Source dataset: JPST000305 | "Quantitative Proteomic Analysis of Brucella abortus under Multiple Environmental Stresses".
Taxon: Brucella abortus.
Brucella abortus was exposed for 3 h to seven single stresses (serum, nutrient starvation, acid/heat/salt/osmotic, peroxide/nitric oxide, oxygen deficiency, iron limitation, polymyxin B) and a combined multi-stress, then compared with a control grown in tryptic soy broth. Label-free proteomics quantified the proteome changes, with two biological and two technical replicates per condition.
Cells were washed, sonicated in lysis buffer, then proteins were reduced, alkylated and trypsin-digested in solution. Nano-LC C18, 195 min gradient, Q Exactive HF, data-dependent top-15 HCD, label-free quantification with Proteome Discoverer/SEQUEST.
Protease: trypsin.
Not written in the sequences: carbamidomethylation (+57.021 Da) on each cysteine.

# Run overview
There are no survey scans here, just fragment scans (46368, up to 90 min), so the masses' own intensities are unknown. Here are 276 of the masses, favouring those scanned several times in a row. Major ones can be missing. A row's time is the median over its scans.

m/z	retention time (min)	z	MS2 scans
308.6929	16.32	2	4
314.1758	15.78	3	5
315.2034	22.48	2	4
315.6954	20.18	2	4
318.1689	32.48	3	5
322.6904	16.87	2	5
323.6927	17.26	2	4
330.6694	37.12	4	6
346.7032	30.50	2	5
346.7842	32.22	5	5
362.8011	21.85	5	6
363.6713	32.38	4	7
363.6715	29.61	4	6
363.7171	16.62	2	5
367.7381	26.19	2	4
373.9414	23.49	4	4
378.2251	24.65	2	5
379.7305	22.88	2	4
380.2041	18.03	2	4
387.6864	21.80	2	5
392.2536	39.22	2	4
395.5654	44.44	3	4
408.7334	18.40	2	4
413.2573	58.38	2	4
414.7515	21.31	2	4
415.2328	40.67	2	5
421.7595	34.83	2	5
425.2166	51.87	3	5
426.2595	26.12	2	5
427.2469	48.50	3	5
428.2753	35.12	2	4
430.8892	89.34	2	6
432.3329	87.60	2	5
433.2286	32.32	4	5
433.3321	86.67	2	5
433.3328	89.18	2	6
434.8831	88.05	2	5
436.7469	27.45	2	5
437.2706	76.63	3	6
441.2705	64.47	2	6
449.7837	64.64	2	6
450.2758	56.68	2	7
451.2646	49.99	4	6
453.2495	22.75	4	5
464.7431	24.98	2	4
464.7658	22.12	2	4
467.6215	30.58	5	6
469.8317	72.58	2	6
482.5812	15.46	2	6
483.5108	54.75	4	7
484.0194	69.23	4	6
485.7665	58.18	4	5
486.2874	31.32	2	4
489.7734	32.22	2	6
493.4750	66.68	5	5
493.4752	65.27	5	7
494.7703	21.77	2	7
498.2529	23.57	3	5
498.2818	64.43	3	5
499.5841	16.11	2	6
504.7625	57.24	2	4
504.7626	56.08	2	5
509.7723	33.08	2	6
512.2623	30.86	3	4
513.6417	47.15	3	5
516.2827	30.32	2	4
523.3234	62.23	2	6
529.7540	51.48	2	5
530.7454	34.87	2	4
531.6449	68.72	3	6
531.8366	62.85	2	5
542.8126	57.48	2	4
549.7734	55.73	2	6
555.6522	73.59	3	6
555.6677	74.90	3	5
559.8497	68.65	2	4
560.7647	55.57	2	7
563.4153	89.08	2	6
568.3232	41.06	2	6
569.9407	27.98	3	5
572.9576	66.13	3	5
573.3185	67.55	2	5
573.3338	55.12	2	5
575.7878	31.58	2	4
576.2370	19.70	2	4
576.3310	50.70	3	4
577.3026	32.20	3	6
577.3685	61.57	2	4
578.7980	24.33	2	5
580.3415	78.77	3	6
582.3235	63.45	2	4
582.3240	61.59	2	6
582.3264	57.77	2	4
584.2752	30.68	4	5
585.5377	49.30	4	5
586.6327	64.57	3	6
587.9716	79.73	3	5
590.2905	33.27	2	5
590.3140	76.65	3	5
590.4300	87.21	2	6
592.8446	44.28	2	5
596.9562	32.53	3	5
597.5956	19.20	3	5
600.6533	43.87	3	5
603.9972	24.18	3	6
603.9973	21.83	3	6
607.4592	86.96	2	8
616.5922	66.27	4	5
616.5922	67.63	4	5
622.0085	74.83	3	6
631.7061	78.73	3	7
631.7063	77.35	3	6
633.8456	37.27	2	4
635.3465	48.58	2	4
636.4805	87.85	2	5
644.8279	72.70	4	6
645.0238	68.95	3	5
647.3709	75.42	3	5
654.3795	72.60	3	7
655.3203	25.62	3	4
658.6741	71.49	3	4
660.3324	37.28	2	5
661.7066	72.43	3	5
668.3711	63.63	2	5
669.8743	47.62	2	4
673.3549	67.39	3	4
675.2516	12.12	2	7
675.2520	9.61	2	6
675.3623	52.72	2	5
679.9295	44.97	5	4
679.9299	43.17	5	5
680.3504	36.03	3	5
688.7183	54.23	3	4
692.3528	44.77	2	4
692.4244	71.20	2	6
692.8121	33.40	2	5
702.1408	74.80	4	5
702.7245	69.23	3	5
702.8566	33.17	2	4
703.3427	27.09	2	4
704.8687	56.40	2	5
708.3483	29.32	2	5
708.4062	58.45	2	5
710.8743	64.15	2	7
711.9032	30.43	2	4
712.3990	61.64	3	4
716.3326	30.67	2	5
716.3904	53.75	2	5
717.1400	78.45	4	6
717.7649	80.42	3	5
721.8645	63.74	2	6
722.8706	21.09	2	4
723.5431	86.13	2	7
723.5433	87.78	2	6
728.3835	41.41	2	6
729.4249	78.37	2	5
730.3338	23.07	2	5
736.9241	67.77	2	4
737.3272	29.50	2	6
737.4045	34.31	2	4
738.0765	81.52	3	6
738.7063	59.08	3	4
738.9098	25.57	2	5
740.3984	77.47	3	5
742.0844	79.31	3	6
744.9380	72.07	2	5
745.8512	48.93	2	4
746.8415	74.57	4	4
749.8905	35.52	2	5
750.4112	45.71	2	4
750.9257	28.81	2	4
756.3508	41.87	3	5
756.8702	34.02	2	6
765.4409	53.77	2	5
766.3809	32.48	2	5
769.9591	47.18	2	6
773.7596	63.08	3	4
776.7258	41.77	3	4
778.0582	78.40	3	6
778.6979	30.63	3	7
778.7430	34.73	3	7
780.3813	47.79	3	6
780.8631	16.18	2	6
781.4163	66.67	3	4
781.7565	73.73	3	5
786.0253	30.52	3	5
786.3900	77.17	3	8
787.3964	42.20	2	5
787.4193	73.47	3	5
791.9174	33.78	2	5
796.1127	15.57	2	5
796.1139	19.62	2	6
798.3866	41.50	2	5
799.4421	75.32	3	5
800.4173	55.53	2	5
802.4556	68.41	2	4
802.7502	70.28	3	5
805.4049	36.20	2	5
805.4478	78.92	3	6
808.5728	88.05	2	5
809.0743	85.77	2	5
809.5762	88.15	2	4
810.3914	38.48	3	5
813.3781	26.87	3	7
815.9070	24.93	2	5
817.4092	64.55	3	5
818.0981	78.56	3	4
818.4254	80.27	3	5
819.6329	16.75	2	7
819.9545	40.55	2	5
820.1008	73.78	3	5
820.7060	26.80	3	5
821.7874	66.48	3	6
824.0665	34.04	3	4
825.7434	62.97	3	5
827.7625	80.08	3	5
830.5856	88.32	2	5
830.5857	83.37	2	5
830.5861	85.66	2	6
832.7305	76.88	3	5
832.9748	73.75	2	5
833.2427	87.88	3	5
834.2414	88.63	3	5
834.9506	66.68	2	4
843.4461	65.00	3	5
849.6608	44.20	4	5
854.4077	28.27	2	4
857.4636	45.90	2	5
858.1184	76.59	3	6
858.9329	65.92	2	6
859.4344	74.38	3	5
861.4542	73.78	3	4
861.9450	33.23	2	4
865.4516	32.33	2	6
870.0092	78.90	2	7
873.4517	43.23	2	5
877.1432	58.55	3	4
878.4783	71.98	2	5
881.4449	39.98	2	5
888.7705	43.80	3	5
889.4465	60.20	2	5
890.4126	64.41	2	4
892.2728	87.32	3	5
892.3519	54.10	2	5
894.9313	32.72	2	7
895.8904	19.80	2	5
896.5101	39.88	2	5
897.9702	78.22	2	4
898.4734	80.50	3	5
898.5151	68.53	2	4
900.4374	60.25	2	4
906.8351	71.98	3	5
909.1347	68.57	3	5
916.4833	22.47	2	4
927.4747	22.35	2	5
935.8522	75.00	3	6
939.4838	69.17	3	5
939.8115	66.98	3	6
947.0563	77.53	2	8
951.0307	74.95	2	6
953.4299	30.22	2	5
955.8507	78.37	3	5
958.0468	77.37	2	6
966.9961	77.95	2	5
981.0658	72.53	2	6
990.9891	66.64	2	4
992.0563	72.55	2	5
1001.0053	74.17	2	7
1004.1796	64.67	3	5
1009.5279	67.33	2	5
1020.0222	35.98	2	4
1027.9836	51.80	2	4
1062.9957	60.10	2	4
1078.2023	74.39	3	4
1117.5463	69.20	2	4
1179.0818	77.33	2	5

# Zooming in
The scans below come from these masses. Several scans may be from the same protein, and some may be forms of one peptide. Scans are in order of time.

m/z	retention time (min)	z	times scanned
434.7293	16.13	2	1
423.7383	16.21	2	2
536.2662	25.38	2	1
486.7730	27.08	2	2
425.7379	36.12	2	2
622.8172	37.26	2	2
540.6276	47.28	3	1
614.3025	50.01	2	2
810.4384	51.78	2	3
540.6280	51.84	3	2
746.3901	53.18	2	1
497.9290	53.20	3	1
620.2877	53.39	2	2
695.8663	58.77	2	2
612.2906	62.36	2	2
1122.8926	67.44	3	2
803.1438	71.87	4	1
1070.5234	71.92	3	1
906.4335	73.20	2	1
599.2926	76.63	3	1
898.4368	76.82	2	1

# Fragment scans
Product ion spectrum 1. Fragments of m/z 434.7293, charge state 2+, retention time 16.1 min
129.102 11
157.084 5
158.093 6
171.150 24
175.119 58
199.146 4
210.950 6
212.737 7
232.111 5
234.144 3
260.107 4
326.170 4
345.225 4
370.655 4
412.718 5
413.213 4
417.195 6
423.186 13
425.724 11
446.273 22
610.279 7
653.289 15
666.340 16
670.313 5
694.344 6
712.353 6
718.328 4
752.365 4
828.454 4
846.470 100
Labelled peaks: y1+ (175.119); y3+ (345.225); y4+ (446.273); y6+ (670.313); b2+ (199.146); b4+ (423.186); b7+ (694.344); y1-NH3+ (158.093); y6-NH3+ (653.289); y7-NH3+ (752.365); a2+ (171.150); a7+ (666.340); precursor-H2O++ (425.724)
Suggested sequence: VVSDTVAR + a sodium ion in place of a proton (+21.982 Da) (site open)
Match probability: 90%
Source protein: Small ribosomal subunit protein uS2 (rpsB, Q57CX7)

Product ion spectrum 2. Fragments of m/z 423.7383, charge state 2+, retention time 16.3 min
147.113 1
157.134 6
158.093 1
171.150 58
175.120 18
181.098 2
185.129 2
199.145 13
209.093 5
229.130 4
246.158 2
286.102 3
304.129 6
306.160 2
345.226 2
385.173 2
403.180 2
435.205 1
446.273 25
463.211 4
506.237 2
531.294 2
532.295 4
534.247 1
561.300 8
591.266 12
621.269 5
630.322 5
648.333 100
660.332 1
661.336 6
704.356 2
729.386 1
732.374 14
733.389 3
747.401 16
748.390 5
Relative to scan 1, this peptide measures about 21.98 Da lighter. Shared peaks include that scan's b2+, y1+, y3+ and y4+. Moved by the same mass: that scan's y6+ to 648.333.
Labelled peaks: y1+ (175.120); y2+ (246.158); y3+ (345.226); y4+ (446.273); y5+ (561.300); y6+ (648.333); y7+ (747.401); b2+ (199.145); y1-NH3+ (158.093); y2-NH3+ (229.130); y6-H2O+ (630.322); y7-H2O+ (729.386); a2+ (171.150)
Suggested sequence: VVSDTVAR
Match probability: 99%
Source protein: Small ribosomal subunit protein uS2 (rpsB, Q57CX7)

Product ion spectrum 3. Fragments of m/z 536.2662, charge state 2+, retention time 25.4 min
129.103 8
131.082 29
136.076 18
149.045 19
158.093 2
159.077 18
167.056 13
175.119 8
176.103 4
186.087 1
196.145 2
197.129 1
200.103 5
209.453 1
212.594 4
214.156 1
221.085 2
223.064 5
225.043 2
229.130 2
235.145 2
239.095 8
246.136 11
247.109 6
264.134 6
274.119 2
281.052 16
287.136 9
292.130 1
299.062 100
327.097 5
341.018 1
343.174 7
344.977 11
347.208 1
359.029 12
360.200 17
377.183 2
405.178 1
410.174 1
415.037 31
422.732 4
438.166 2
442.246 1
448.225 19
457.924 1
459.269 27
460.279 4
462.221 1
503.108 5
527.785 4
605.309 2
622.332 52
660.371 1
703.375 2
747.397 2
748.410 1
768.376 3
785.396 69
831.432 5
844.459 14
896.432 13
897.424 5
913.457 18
Labelled peaks: y1+ (175.119); y3+ (360.200); y4+ (459.269); y5+ (622.332); y6+ (785.396); y7+ (913.457); b2+ (159.077); b3+ (287.136); y1-NH3+ (158.093); y2-NH3+ (229.130); y3-NH3+ (343.174); y4-NH3+ (442.246); y5-NH3+ (605.309); y6-NH3+ (768.376); y7-NH3+ (896.432); a2+ (131.082); int. NA (186.087); int. AQ (200.103); int. QY-CO (264.134); int. QY (292.130); int. YVN (377.183); imm(Y) (136.076)
Suggested sequence: SAQYYVNAR
Match probability: 99%
Source protein: Small ribosomal subunit protein uS2 (rpsB, Q57CX7)

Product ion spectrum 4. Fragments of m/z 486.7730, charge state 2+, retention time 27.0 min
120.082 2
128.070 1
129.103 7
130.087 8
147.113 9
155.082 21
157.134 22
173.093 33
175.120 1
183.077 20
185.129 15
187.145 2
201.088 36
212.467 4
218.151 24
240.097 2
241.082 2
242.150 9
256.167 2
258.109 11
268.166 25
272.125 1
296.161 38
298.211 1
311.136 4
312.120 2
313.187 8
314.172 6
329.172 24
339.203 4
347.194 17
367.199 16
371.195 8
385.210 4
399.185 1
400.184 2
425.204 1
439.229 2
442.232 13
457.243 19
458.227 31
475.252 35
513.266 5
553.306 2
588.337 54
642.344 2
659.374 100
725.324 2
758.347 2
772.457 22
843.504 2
Labelled peaks: y1+ (147.113); y2+ (218.151); y3+ (347.194); y4+ (475.252); y5+ (588.337); y6+ (659.374); y7+ (772.457); y8+ (843.504); b2+ (201.088); b3+ (314.172); b4+ (385.210); y1-H2O+ (129.103); y1-NH3+ (130.087); y4-H2O+ (457.243); y4-NH3+ (458.227); y6-NH3+ (642.344); b2-H2O+ (183.077); b3-H2O+ (296.161); b4-H2O+ (367.199); a2+ (173.093); int. AI-CO (157.134); int. AI (185.129); int. QE-H2O (240.097); int. IQ (242.150); int. AIA (256.167); int. QE (258.109); int. IAI (298.211); int. AIQ (313.187); int. IQE (371.195); int. AIQE (442.232)
Suggested sequence: EAIAIQEAK
Match probability: 99%
Source protein: Small ribosomal subunit protein uS2 (rpsB, Q57CX7)

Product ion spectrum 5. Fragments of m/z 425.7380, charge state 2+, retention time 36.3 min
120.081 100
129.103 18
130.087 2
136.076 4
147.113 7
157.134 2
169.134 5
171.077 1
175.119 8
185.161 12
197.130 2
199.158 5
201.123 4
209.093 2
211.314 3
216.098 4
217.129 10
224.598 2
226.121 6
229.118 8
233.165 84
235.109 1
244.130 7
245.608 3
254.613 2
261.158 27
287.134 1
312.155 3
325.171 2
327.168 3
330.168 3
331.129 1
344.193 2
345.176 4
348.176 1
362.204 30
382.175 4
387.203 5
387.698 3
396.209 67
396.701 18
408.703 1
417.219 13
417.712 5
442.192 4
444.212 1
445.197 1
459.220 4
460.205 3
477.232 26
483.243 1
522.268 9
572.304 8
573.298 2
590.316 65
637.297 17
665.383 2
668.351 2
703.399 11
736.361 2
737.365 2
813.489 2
Labelled peaks: y1+ (147.113); y3+ (362.204); y4+ (477.232); y6+ (703.399); b2+ (261.158); b5+ (590.316); y1-H2O+ (129.103); y1-NH3+ (130.087); y2-NH3+ (244.130); y3-H2O+ (344.193); y3-NH3+ (345.176); y4-H2O+ (459.220); y4-NH3+ (460.205); b5-H2O+ (572.304); a2+ (233.165); int. ID-CO (201.123); int. TN (216.098); int. ID (229.118); int. IDT-H2O (312.155); int. IDT (330.168); int. IDTN (444.212); imm(F) (120.081)
Suggested sequence: FIIDTNK
Match probability: 99%
Source protein: Small ribosomal subunit protein uS2 (rpsB, Q57CX7)

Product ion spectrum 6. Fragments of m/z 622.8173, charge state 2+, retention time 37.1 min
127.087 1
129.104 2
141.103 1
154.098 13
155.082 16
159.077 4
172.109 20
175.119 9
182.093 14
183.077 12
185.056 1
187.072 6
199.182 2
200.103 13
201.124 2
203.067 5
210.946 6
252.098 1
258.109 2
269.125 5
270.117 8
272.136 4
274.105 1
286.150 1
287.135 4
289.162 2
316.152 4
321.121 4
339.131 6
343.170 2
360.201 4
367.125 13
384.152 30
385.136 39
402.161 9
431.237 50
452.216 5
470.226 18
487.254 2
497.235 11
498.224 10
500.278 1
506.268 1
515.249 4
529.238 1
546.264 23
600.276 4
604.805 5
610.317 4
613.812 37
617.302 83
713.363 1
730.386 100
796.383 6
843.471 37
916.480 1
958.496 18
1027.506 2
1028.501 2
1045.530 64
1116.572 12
Labelled peaks: y1+ (175.119); y2+ (289.162); y3+ (360.201); y4+ (431.237); y5+ (546.264); y6+ (617.302); y7+ (730.386); y8+ (843.471); y9+ (958.496); y10+ (1045.530); y11+ (1116.572); b2+ (200.103); b3+ (287.135); b4+ (402.161); b5+ (515.249); y2-NH3+ (272.136); y3-NH3+ (343.170); y5-NH3+ (529.238); y6-NH3+ (600.276); y7-NH3+ (713.363); y10-NH3+ (1028.501); b2-H2O+ (182.093); b2-NH3+ (183.077); b3-H2O+ (269.125); b4-H2O+ (384.152); b4-NH3+ (385.136); b5-H2O+ (497.235); b5-NH3+ (498.224); b6-H2O+ (610.317); b8-H2O+ (796.383); a2+ (172.109); a5+ (487.254); precursor-H2O++ (613.812); int. AS (159.077); int. SD-H2O (185.056); int. AD (187.072); int. SD (203.067); int. ADA (258.109); int. ASD (274.105); int. SDI (316.152)
Suggested sequence: QASDIIADAANR
Match probability: 99%
Source protein: Small ribosomal subunit protein uS2 (rpsB, Q57CX7)

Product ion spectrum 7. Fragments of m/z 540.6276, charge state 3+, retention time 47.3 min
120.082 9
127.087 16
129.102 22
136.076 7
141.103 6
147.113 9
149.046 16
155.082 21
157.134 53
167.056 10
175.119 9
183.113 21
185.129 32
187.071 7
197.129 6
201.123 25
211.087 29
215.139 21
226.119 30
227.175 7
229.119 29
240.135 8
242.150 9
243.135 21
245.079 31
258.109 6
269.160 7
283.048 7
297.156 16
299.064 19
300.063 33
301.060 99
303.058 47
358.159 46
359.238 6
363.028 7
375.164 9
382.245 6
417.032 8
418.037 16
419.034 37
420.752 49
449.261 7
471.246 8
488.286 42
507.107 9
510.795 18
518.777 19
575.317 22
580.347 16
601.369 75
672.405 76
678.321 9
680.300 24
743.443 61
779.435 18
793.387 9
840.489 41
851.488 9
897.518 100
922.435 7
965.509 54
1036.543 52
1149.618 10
Labelled peaks: y1+ (147.113); y5+ (580.347); y7+ (779.435); y9+ (965.509); y10+ (1036.543); y10++ (518.777); y11+ (1149.618); y11++ (575.317); b2+ (229.119); b3+ (358.159); b4+ (471.246); y1-H2O+ (129.102); a2+ (201.123); int. AGE (258.109); imm(F) (120.082)
Suggested sequence: LDELLAGEAQGFTKK
Match probability: 99%
Source protein: Small ribosomal subunit protein uS2 (rpsB, Q57CX7)
Likely co-fragmented peptide: ALGPAAIEIAR, charge 2, m/z 541.32; its peaks: y1+ (175.119); b2+ (185.129); b3+ (242.150); y3+ (359.238); y4+ (488.286); y5+ (601.369); y6+ (672.405); y7+ (743.443); y8+ (840.489); y9+ (897.518)

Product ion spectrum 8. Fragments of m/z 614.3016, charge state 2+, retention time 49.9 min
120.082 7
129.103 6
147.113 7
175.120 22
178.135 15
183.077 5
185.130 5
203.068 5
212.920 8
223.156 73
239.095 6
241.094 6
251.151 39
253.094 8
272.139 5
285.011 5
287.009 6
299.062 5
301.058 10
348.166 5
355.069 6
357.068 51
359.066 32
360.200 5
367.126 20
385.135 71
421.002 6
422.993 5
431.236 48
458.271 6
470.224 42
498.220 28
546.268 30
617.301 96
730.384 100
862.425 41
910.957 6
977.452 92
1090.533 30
Compared with scan 6, the neutral mass is about 17.03 Da lighter. The peaks in common include scan 6's y1+, y3+, y4+, y5+, y6+ and y7+. Shifted by that mass: that scan's b2+ to 183.077, b4+ to 385.135, b5+ to 498.220.
Labelled peaks: y1+ (175.120); y3+ (360.200); y4+ (431.236); y5+ (546.268); y6+ (617.301); y7+ (730.384); b2+ (183.077); b4+ (385.135); b5+ (498.220); y2-NH3+ (272.139); b4-H2O+ (367.126); a5+ (470.224); int. IA (185.130); int. SD (203.068)
Suggested sequence: [Gln->pyro-Glu]-QASDIIADAANR
Match probability: 99%
Source protein: Small ribosomal subunit protein uS2 (rpsB, Q57CX7)

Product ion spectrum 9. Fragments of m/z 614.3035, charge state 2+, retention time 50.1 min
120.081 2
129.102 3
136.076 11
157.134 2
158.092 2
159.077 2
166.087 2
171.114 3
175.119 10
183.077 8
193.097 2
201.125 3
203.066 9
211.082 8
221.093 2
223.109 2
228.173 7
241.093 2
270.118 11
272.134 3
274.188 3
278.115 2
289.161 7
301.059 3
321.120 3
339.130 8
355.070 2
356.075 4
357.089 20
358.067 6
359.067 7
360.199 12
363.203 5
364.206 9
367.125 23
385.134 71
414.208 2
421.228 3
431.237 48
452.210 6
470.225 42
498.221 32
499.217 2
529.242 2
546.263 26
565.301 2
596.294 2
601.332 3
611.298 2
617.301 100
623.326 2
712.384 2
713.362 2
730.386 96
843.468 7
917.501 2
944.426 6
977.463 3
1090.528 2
Same precursor as scan 8 and at about the same time. Shared peaks include that scan's b4+, b5+, y1+, y3+, y4+, y5+, y6+ and y7+.
Labelled peaks: y1+ (175.119); y2+ (289.161); y3+ (360.199); y4+ (431.237); y5+ (546.263); y6+ (617.301); y7+ (730.386); y8+ (843.468); b2+ (183.077); b4+ (385.134); b5+ (498.221); b6+ (611.298); y1-NH3+ (158.092); y2-NH3+ (272.134); y4-NH3+ (414.208); y5-NH3+ (529.242); y7-NH3+ (713.362); b4-H2O+ (367.125); a5+ (470.225); int. AS (159.077); int. SD (203.066)
Suggested sequence: [Gln->pyro-Glu]-QASDIIADAANR
Match probability: 99%
Source protein: Small ribosomal subunit protein uS2 (rpsB, Q57CX7)

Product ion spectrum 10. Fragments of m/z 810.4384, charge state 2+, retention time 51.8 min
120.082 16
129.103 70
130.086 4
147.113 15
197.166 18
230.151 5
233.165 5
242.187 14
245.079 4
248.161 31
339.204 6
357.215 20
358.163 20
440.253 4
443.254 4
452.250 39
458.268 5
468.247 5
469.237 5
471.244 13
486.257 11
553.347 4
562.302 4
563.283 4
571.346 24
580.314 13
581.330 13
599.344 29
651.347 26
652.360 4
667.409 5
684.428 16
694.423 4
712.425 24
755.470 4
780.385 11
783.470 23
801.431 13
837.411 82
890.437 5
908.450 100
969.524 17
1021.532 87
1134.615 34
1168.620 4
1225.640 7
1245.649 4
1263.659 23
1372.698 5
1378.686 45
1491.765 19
Labelled peaks: y1+ (147.113); y2+ (248.161); y4+ (452.250); y5+ (580.314); y6+ (651.347); y7+ (780.385); y8+ (837.411); y9+ (908.450); y10+ (1021.532); y11+ (1134.615); y12+ (1263.659); y13+ (1378.686); y14+ (1491.765); b2+ (242.187); b3+ (357.215); b4+ (486.257); b5+ (599.344); b6+ (712.425); b7+ (783.470); b9+ (969.524); b11+ (1168.620); b12+ (1225.640); b13+ (1372.698); y1-H2O+ (129.103); y1-NH3+ (130.086); y2-H2O+ (230.151); y5-H2O+ (562.302); y5-NH3+ (563.283); y9-H2O+ (890.437); y12-H2O+ (1245.649); b3-H2O+ (339.204); b4-H2O+ (468.247); b5-H2O+ (581.330); a5+ (571.346); a6+ (684.428); a7+ (755.470); precursor-H2O++ (801.431); int. DE (245.079); int. LDE (358.163); int. LDEL (471.244); imm(F) (120.082)
Suggested sequence: KLDELLAGEAQGFTK
Match probability: 99%
Source protein: Small ribosomal subunit protein uS2 (rpsB, Q57CX7)

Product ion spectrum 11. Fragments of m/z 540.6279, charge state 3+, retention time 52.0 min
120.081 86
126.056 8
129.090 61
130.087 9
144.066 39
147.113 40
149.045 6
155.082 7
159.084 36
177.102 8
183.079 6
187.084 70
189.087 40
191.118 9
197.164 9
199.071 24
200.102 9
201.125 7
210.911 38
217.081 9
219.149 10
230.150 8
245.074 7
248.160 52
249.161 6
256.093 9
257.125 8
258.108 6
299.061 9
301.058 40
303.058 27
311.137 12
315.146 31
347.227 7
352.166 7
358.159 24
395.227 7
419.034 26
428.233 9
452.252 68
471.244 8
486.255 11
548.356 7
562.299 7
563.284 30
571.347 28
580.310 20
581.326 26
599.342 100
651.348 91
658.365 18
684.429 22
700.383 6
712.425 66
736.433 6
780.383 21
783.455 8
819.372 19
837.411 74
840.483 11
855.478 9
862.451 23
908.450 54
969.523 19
Same neutral mass as scan 10, in a different charge state and at about the same time. Recurring here: that scan's y1+, y2+, y4+, y5+, y6+, y7+, y8+ and y9+.
Labelled peaks: y1+ (147.113); y2+ (248.160); y3+ (395.227); y4+ (452.252); y5+ (580.310); y6+ (651.348); y7+ (780.383); y8+ (837.411); y9+ (908.450); b4+ (486.255); b5+ (599.342); b6+ (712.425); b7+ (783.455); b8+ (840.483); b9+ (969.523); y1-NH3+ (130.087); y2-H2O+ (230.150); y5-H2O+ (562.299); y5-NH3+ (563.284); b5-H2O+ (581.326); a5+ (571.347); a6+ (684.429); int. AQ (200.102); int. AQG (257.125); int. AGE (258.108); int. LDE (358.159); int. LDEL (471.244); imm(F) (120.081)
Suggested sequence: KLDELLAGEAQGFTK
Match probability: 99%
Source protein: Small ribosomal subunit protein uS2 (rpsB, Q57CX7)

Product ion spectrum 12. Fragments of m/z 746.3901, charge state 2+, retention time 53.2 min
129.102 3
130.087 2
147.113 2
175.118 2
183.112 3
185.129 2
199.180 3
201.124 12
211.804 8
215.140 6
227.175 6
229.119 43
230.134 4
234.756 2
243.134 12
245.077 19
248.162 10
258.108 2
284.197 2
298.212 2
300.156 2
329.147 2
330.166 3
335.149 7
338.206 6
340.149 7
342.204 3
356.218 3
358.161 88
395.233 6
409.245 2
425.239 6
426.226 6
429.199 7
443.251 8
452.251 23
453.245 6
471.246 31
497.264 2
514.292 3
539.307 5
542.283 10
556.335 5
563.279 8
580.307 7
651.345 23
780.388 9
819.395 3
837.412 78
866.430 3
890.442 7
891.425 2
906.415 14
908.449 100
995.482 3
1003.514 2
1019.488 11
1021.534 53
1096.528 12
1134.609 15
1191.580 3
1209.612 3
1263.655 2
Against scan 7, the neutral mass is about 128.10 Da lighter. The peaks in common include scan 7's b2+, b3+, b4+ and y1+. Moved by the same mass: that scan's y5+ to 452.251 (y4+ here), y7+ to 651.345 (y6+ here), y9+ to 837.412 (y8+ here), y10+ to 908.449 (y9+ here), y11+ to 1021.534 (y10+ here).
Labelled peaks: y1+ (147.113); y2+ (248.162); y3+ (395.233); y4+ (452.251); y5+ (580.307); y6+ (651.345); y7+ (780.388); y8+ (837.412); y9+ (908.449); y10+ (1021.534); y11+ (1134.609); y12+ (1263.655); b2+ (229.119); b3+ (358.161); b4+ (471.246); y1-H2O+ (129.102); y1-NH3+ (130.087); y5-NH3+ (563.279); y8-H2O+ (819.395); y9-H2O+ (890.442); y9-NH3+ (891.425); y10-H2O+ (1003.514); b3-H2O+ (340.149); a2+ (201.124); a3+ (330.166); a4+ (443.251); int. LA (185.129); int. LL-CO (199.180); int. EL-CO (215.140); int. LL (227.175); int. EL (243.134); int. DE (245.077); int. AGE (258.108); int. LLA (298.212); int. EAQ (329.147); int. ELL-H2O (338.206); int. ELL (356.218)
Suggested sequence: LDELLAGEAQGFTK
Match probability: 99%
Source protein: Small ribosomal subunit protein uS2 (rpsB, Q57CX7)

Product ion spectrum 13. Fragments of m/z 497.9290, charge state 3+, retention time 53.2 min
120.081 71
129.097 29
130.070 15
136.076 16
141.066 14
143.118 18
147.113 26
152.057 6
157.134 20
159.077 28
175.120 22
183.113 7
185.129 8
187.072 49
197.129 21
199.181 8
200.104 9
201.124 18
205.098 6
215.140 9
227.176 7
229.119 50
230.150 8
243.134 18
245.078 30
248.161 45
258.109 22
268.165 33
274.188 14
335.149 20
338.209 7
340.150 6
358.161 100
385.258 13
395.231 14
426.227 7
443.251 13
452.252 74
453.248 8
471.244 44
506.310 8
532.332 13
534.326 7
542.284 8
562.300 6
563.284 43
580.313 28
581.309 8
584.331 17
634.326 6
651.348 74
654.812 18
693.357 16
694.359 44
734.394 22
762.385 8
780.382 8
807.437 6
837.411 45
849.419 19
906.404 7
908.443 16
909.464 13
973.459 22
The same neutral mass as scan 12, in a different charge state and at about the same time. Shared peaks include that scan's y1+, y2+, y3+, y4+, y5+, y6+, y8+ and y9+.
Labelled peaks: y1+ (147.113); y2+ (248.161); y3+ (395.231); y4+ (452.252); y5+ (580.313); y6+ (651.348); y8+ (837.411); y9+ (908.443); b2+ (229.119); b3+ (358.161); b4+ (471.244); b5+ (584.331); y2-H2O+ (230.150); y5-H2O+ (562.300); y5-NH3+ (563.284); y6-NH3+ (634.326); y7-H2O+ (762.385); b3-H2O+ (340.150); a2+ (201.124); a4+ (443.251); int. LA-CO (157.134); int. GE-CO (159.077); int. LA (185.129); int. GE (187.072); int. LL-CO (199.181); int. AQ (200.104); int. GF (205.098); int. EL-CO (215.140); int. LL (227.176); int. EL (243.134); int. DE (245.078); int. AGE (258.109); imm(F) (120.081)
Suggested sequence: LDELLAGEAQGFTK
Match probability: 99%
Source protein: Small ribosomal subunit protein uS2 (rpsB, Q57CX7)

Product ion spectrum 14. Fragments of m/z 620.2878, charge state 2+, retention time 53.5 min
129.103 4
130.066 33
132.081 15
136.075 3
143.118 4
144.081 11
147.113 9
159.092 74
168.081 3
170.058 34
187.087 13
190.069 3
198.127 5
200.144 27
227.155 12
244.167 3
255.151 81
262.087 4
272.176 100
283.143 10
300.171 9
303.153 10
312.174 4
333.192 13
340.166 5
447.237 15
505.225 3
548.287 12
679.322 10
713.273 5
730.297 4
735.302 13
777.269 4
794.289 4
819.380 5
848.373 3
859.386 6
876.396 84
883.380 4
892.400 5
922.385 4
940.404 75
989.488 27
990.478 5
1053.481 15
Labelled peaks: y1+ (147.113); y2+ (333.192); y3+ (447.237); y4+ (548.287); y5+ (679.322); y5++ (340.166); y7+ (883.380); y8+ (940.404); y9+ (1053.481); b2+ (300.171); y1-H2O+ (129.103); y7-CH4SO+ (819.380); y8-H2O+ (922.385); y9-CH4SO+ (989.488); a2+ (272.176); int. GGM[Oxidation] (262.087); imm(W) (159.092)
Suggested sequence: WLGGM[Oxidation]MTNWK
Match probability: 90%
Other possibilities: WLGGMM[Oxidation]TNWK (5%)
Positional isomers that this scan does not fully resolve.
Source protein: Small ribosomal subunit protein uS2 (rpsB, Q57CX7)

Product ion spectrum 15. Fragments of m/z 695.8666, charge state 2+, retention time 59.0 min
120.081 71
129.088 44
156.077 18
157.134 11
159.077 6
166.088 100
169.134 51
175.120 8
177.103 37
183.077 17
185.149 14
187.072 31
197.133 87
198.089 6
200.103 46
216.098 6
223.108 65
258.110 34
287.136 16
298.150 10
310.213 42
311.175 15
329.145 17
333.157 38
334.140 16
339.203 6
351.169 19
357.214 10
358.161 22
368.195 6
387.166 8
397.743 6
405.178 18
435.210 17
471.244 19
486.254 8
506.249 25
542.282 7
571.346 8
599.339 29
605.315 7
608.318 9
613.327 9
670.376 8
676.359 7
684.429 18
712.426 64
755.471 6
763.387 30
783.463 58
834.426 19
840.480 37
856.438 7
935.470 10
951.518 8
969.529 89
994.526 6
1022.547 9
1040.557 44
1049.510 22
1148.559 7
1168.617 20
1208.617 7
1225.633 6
Compared with scan 11, this peptide measures about 229.14 Da lighter. Shared peaks include scan 11's b4+, b5+, b6+, b7+, b8+ and b9+. Shifted by that mass: scan 11's y3+ to 166.088 (y1+ here), y4+ to 223.108 (y2+ here), y5+ to 351.169 (y3+ here).
Labelled peaks: y1+ (166.088); y2+ (223.108); y3+ (351.169); b3+ (357.214); b4+ (486.254); b5+ (599.339); b6+ (712.426); b7+ (783.463); b8+ (840.480); b9+ (969.529); b10+ (1040.557); b11+ (1168.617); b12+ (1225.633); b12++ (613.327); y3-H2O+ (333.157); y3-NH3+ (334.140); y4-NH3+ (405.178); b3-H2O+ (339.203); b9-H2O+ (951.518); b10-H2O+ (1022.547); b12-NH3+ (1208.617); a5+ (571.346); a6+ (684.429); a7+ (755.471); int. GE-CO (159.077); int. GE (187.072); int. AQ (200.103); int. AGE (258.110); int. EAQ (329.145); int. LDE (358.161); int. LDEL (471.244); imm(F) (120.081)
Suggested sequence: KLDELLAGEAQGF
Match probability: 99%
Source protein: Small ribosomal subunit protein uS2 (rpsB, Q57CX7)

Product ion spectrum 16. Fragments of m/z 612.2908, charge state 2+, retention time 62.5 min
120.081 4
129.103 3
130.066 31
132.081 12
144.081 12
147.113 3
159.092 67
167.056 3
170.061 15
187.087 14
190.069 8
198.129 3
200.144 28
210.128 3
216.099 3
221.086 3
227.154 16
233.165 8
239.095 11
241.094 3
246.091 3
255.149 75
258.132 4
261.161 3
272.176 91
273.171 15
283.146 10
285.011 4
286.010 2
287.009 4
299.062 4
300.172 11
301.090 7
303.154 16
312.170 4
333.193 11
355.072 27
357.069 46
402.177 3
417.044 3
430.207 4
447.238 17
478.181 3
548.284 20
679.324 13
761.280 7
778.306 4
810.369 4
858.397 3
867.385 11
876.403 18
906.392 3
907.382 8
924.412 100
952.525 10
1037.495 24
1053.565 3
Relative to scan 14, the neutral mass is about 15.99 Da lighter. The peaks in common include scan 14's b2+, y1+, y2+, y3+, y4+ and y5+. Shifted by that mass: that scan's y7+ to 867.385, y8+ to 924.412, y9+ to 1037.495.
Labelled peaks: y1+ (147.113); y2+ (333.193); y3+ (447.238); y4+ (548.284); y5+ (679.324); y6+ (810.369); y7+ (867.385); y8+ (924.412); y9+ (1037.495); b2+ (300.172); y1-H2O+ (129.103); y3-NH3+ (430.207); y8-H2O+ (906.392); y8-NH3+ (907.382); a2+ (272.176); int. TN (216.099); int. GGM (246.091); int. TNW (402.177); int. MMTN (478.181); imm(W) (159.092)
Suggested sequence: WLGGMMTNWK
Match probability: 99%
Source protein: Small ribosomal subunit protein uS2 (rpsB, Q57CX7)

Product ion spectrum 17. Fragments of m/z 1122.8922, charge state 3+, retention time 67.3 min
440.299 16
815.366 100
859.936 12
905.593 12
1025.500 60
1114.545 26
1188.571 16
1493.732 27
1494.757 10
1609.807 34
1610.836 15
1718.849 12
Labelled peaks: y8+ (815.366); y10+ (1025.500); y11+ (1188.571); b4+ (440.299); b9+ (905.593)
Suggested sequence: RLGIPVVAVIDSNCDPDQIDYPIPGNDDAAR isolated at M+1
Match probability: 60%
Other possibilities: another sequence or form (40%)
Source protein: Small ribosomal subunit protein uS2 (rpsB, Q57CX7), if the peptide is right

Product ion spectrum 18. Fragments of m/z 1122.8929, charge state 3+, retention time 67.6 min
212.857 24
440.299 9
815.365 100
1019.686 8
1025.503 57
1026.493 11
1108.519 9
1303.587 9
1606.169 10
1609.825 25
Labelled peaks: y8+ (815.365); y10+ (1025.503); y12+ (1303.587); b4+ (440.299); b15+ (1609.825)
Suggested sequence: RLGIPVVAVIDSNCDPDQIDYPIPGNDDAAR isolated at M+1
Match probability: 60%
Other possibilities: another sequence or form (40%)
Source protein: Small ribosomal subunit protein uS2 (rpsB, Q57CX7), if the peptide is right

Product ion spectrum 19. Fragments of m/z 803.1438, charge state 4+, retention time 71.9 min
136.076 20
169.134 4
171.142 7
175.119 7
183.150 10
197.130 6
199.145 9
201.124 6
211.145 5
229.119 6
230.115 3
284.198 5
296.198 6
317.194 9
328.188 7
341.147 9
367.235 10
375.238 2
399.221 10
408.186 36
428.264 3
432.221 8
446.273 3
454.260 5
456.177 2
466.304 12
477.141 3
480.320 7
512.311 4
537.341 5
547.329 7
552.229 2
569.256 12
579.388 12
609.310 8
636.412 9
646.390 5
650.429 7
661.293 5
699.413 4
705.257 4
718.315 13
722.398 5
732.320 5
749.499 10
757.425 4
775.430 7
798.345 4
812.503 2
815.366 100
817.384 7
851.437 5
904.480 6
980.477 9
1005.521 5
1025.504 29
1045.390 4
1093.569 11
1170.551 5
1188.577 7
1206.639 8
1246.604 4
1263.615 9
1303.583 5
Labelled peaks: y1+ (175.119); y3+ (317.194); y4+ (432.221); y6+ (661.293); y7+ (718.315); y8+ (815.366); y8++ (408.186); y10+ (1025.504); y11+ (1188.577); b3+ (284.198); b5+ (480.320); b6+ (579.388); b7+ (650.429); b8+ (749.499); y8-NH3+ (798.345); y11-H2O+ (1170.551); int. PV-CO (169.134); int. IP-CO (183.150); int. PV (197.130); int. ID-CO (201.124); int. IP (211.145); int. ID (229.119); int. PVV (296.198); int. VID (328.188); int. PDQ (341.147); int. GIPV (367.235); int. DPDQ (456.177); int. PVVAV (466.304); int. DSNC (477.141); int. PDQID (569.256); int. PDQIDY (732.320); imm(Y) (136.076)
Suggested sequence: LGIPVVAVIDSNCDPDQIDYPIPGNDDAAR
Match probability: 90%
Source protein: Small ribosomal subunit protein uS2 (rpsB, Q57CX7)
Likely co-fragmented peptide: VVVTGMGIVSSIGSNTEEVTASLR, charge 3, m/z 802.76; its peaks: b2+ (199.145); y3+ (375.238); y4+ (446.273); y6+ (646.390); b8+ (757.425); y7+ (775.430); y8+ (904.480); y9+ (1005.521); y12+ (1263.615)

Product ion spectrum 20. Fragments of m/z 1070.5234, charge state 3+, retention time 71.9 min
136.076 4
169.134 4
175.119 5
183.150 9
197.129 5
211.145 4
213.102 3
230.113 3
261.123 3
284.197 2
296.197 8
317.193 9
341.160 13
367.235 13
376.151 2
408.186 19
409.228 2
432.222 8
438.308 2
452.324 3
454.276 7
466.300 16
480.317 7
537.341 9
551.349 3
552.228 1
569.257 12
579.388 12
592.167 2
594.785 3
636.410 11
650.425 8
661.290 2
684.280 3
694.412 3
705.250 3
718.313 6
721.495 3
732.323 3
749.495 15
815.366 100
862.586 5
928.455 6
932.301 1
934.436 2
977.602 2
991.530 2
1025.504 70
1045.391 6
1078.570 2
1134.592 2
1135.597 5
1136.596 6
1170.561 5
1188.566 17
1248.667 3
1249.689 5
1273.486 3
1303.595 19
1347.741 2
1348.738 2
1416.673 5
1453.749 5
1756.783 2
The same neutral mass as scan 19, in a different charge state and at about the same time. The peaks in common include that scan's y3+, y4+, y6+, y7+, y8+, y8++, y10+ and y11+.
Labelled peaks: y1+ (175.119); y3+ (317.193); y4+ (432.222); y6+ (661.290); y7+ (718.313); y8+ (815.366); y8++ (408.186); y9+ (928.455); y10+ (1025.504); y11+ (1188.566); y11++ (594.785); y12+ (1303.595); y13+ (1416.673); b3+ (284.197); b5+ (480.317); b6+ (579.388); b7+ (650.425); b8+ (749.495); b9+ (862.586); b10+ (977.602); b14+ (1453.749); y11-H2O+ (1170.561); a5+ (452.324); a8+ (721.495); int. PV-CO (169.134); int. IP-CO (183.150); int. PV (197.129); int. IP (211.145); int. YP (261.123); int. PVV (296.197); int. GIPV (367.235); int. DYP (376.151); int. PVVAV (466.300); int. PDQID (569.257); int. PDQIDY (732.323); imm(Y) (136.076)
Suggested sequence: LGIPVVAVIDSNCDPDQIDYPIPGNDDAAR
Match probability: 99%
Source protein: Small ribosomal subunit protein uS2 (rpsB, Q57CX7)

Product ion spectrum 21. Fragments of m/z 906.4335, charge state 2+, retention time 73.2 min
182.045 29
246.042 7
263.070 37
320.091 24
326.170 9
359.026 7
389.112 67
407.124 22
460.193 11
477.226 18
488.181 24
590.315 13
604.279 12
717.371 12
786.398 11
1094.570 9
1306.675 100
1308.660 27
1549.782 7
Labelled peaks: y4+ (477.226); y5+ (590.315); y11+ (1306.675); y14+ (1549.782); b2+ (263.070); b3+ (320.091); b4+ (407.124); b4-H2O+ (389.112); b5-H2O+ (488.181); int. PDL (326.170); int. PDLMF (604.279)
Suggested sequence: DM[Oxidation]GSVPDLMFIIDTNK
Match probability: 90%
Source protein: Small ribosomal subunit protein uS2 (rpsB, Q57CX7)

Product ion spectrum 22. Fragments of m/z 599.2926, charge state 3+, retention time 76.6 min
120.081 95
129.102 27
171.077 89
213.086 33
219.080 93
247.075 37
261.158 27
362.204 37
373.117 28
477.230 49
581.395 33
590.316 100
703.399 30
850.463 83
Against scan 21, the neutral mass is about 16.00 Da lighter. Recurring here: that scan's y4+ and y5+. Shifted by that mass: scan 21's b2+ to 247.075.
Labelled peaks: y2+ (261.158); y3+ (362.204); y4+ (477.230); y5+ (590.316); y6+ (703.399); y7+ (850.463); b2+ (247.075); y1-H2O+ (129.102); b4-H2O+ (373.117); a2+ (219.080); int. PD (213.086); imm(F) (120.081)
Suggested sequence: DMGSVPDLMFIIDTNK
Match probability: 90%
Source protein: Small ribosomal subunit protein uS2 (rpsB, Q57CX7)

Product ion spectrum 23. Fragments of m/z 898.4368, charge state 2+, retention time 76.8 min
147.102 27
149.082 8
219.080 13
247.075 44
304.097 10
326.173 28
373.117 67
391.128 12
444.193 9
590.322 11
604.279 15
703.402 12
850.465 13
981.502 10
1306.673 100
The same neutral mass as scan 22, at another charge and at about the same time. Shared peaks include scan 22's b2+, y5+, y6+ and y7+.
Labelled peaks: y5+ (590.322); y6+ (703.402); y7+ (850.465); y8+ (981.502); y11+ (1306.673); b2+ (247.075); b3+ (304.097); b4+ (391.128); b4-H2O+ (373.117); a2+ (219.080); int. PDL (326.173); int. PDLMF (604.279)
Suggested sequence: DMGSVPDLMFIIDTNK
Match probability: 99%
Source protein: Small ribosomal subunit protein uS2 (rpsB, Q57CX7)

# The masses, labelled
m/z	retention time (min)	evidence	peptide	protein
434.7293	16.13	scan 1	VVSDTVAR with a sodium ion in place of a proton (+21.982 Da) (unlocalised)	rpsB
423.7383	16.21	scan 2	VVSDTVAR	rpsB
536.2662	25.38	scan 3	SAQYYVNAR	rpsB
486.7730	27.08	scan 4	EAIAIQEAK	rpsB
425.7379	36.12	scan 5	FIIDTNK	rpsB
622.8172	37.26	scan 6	QASDIIADAANR	rpsB
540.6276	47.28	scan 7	LDELLAGEAQGFTKK	rpsB
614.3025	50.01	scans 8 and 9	[Gln->pyro-Glu]-QASDIIADAANR	rpsB
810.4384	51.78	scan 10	KLDELLAGEAQGFTK	rpsB
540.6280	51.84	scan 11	KLDELLAGEAQGFTK	rpsB
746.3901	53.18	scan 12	LDELLAGEAQGFTK	rpsB
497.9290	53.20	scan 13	LDELLAGEAQGFTK	rpsB
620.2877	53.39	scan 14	WLGGM[Oxidation]MTNWK (site uncertain)	rpsB
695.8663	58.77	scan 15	KLDELLAGEAQGF	rpsB
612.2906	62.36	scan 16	WLGGMMTNWK	rpsB
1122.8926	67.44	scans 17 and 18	RLGIPVVAVIDSNCDPDQIDYPIPGNDDAAR isolated at M+1 (uncertain)	rpsB, if the peptide is right
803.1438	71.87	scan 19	LGIPVVAVIDSNCDPDQIDYPIPGNDDAAR	rpsB
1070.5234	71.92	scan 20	LGIPVVAVIDSNCDPDQIDYPIPGNDDAAR	rpsB
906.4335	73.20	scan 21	DM[Oxidation]GSVPDLMFIIDTNK	rpsB
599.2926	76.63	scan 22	DMGSVPDLMFIIDTNK	rpsB
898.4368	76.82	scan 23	DMGSVPDLMFIIDTNK	rpsB

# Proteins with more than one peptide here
- Scans 1, 2, 3, 4, 5, 6, 7, 8, 9, 10, 11, 12, 13, 14, 15, 16, 19, 20, 21, 22 and 23: 12 peptides of Small ribosomal subunit protein uS2 (rpsB, Q57CX7). These scans cover residues 58-65, 77-107, 118-133, 154-178 and 180-209 of its 256 residues. Scans 17 and 18 may belong here too.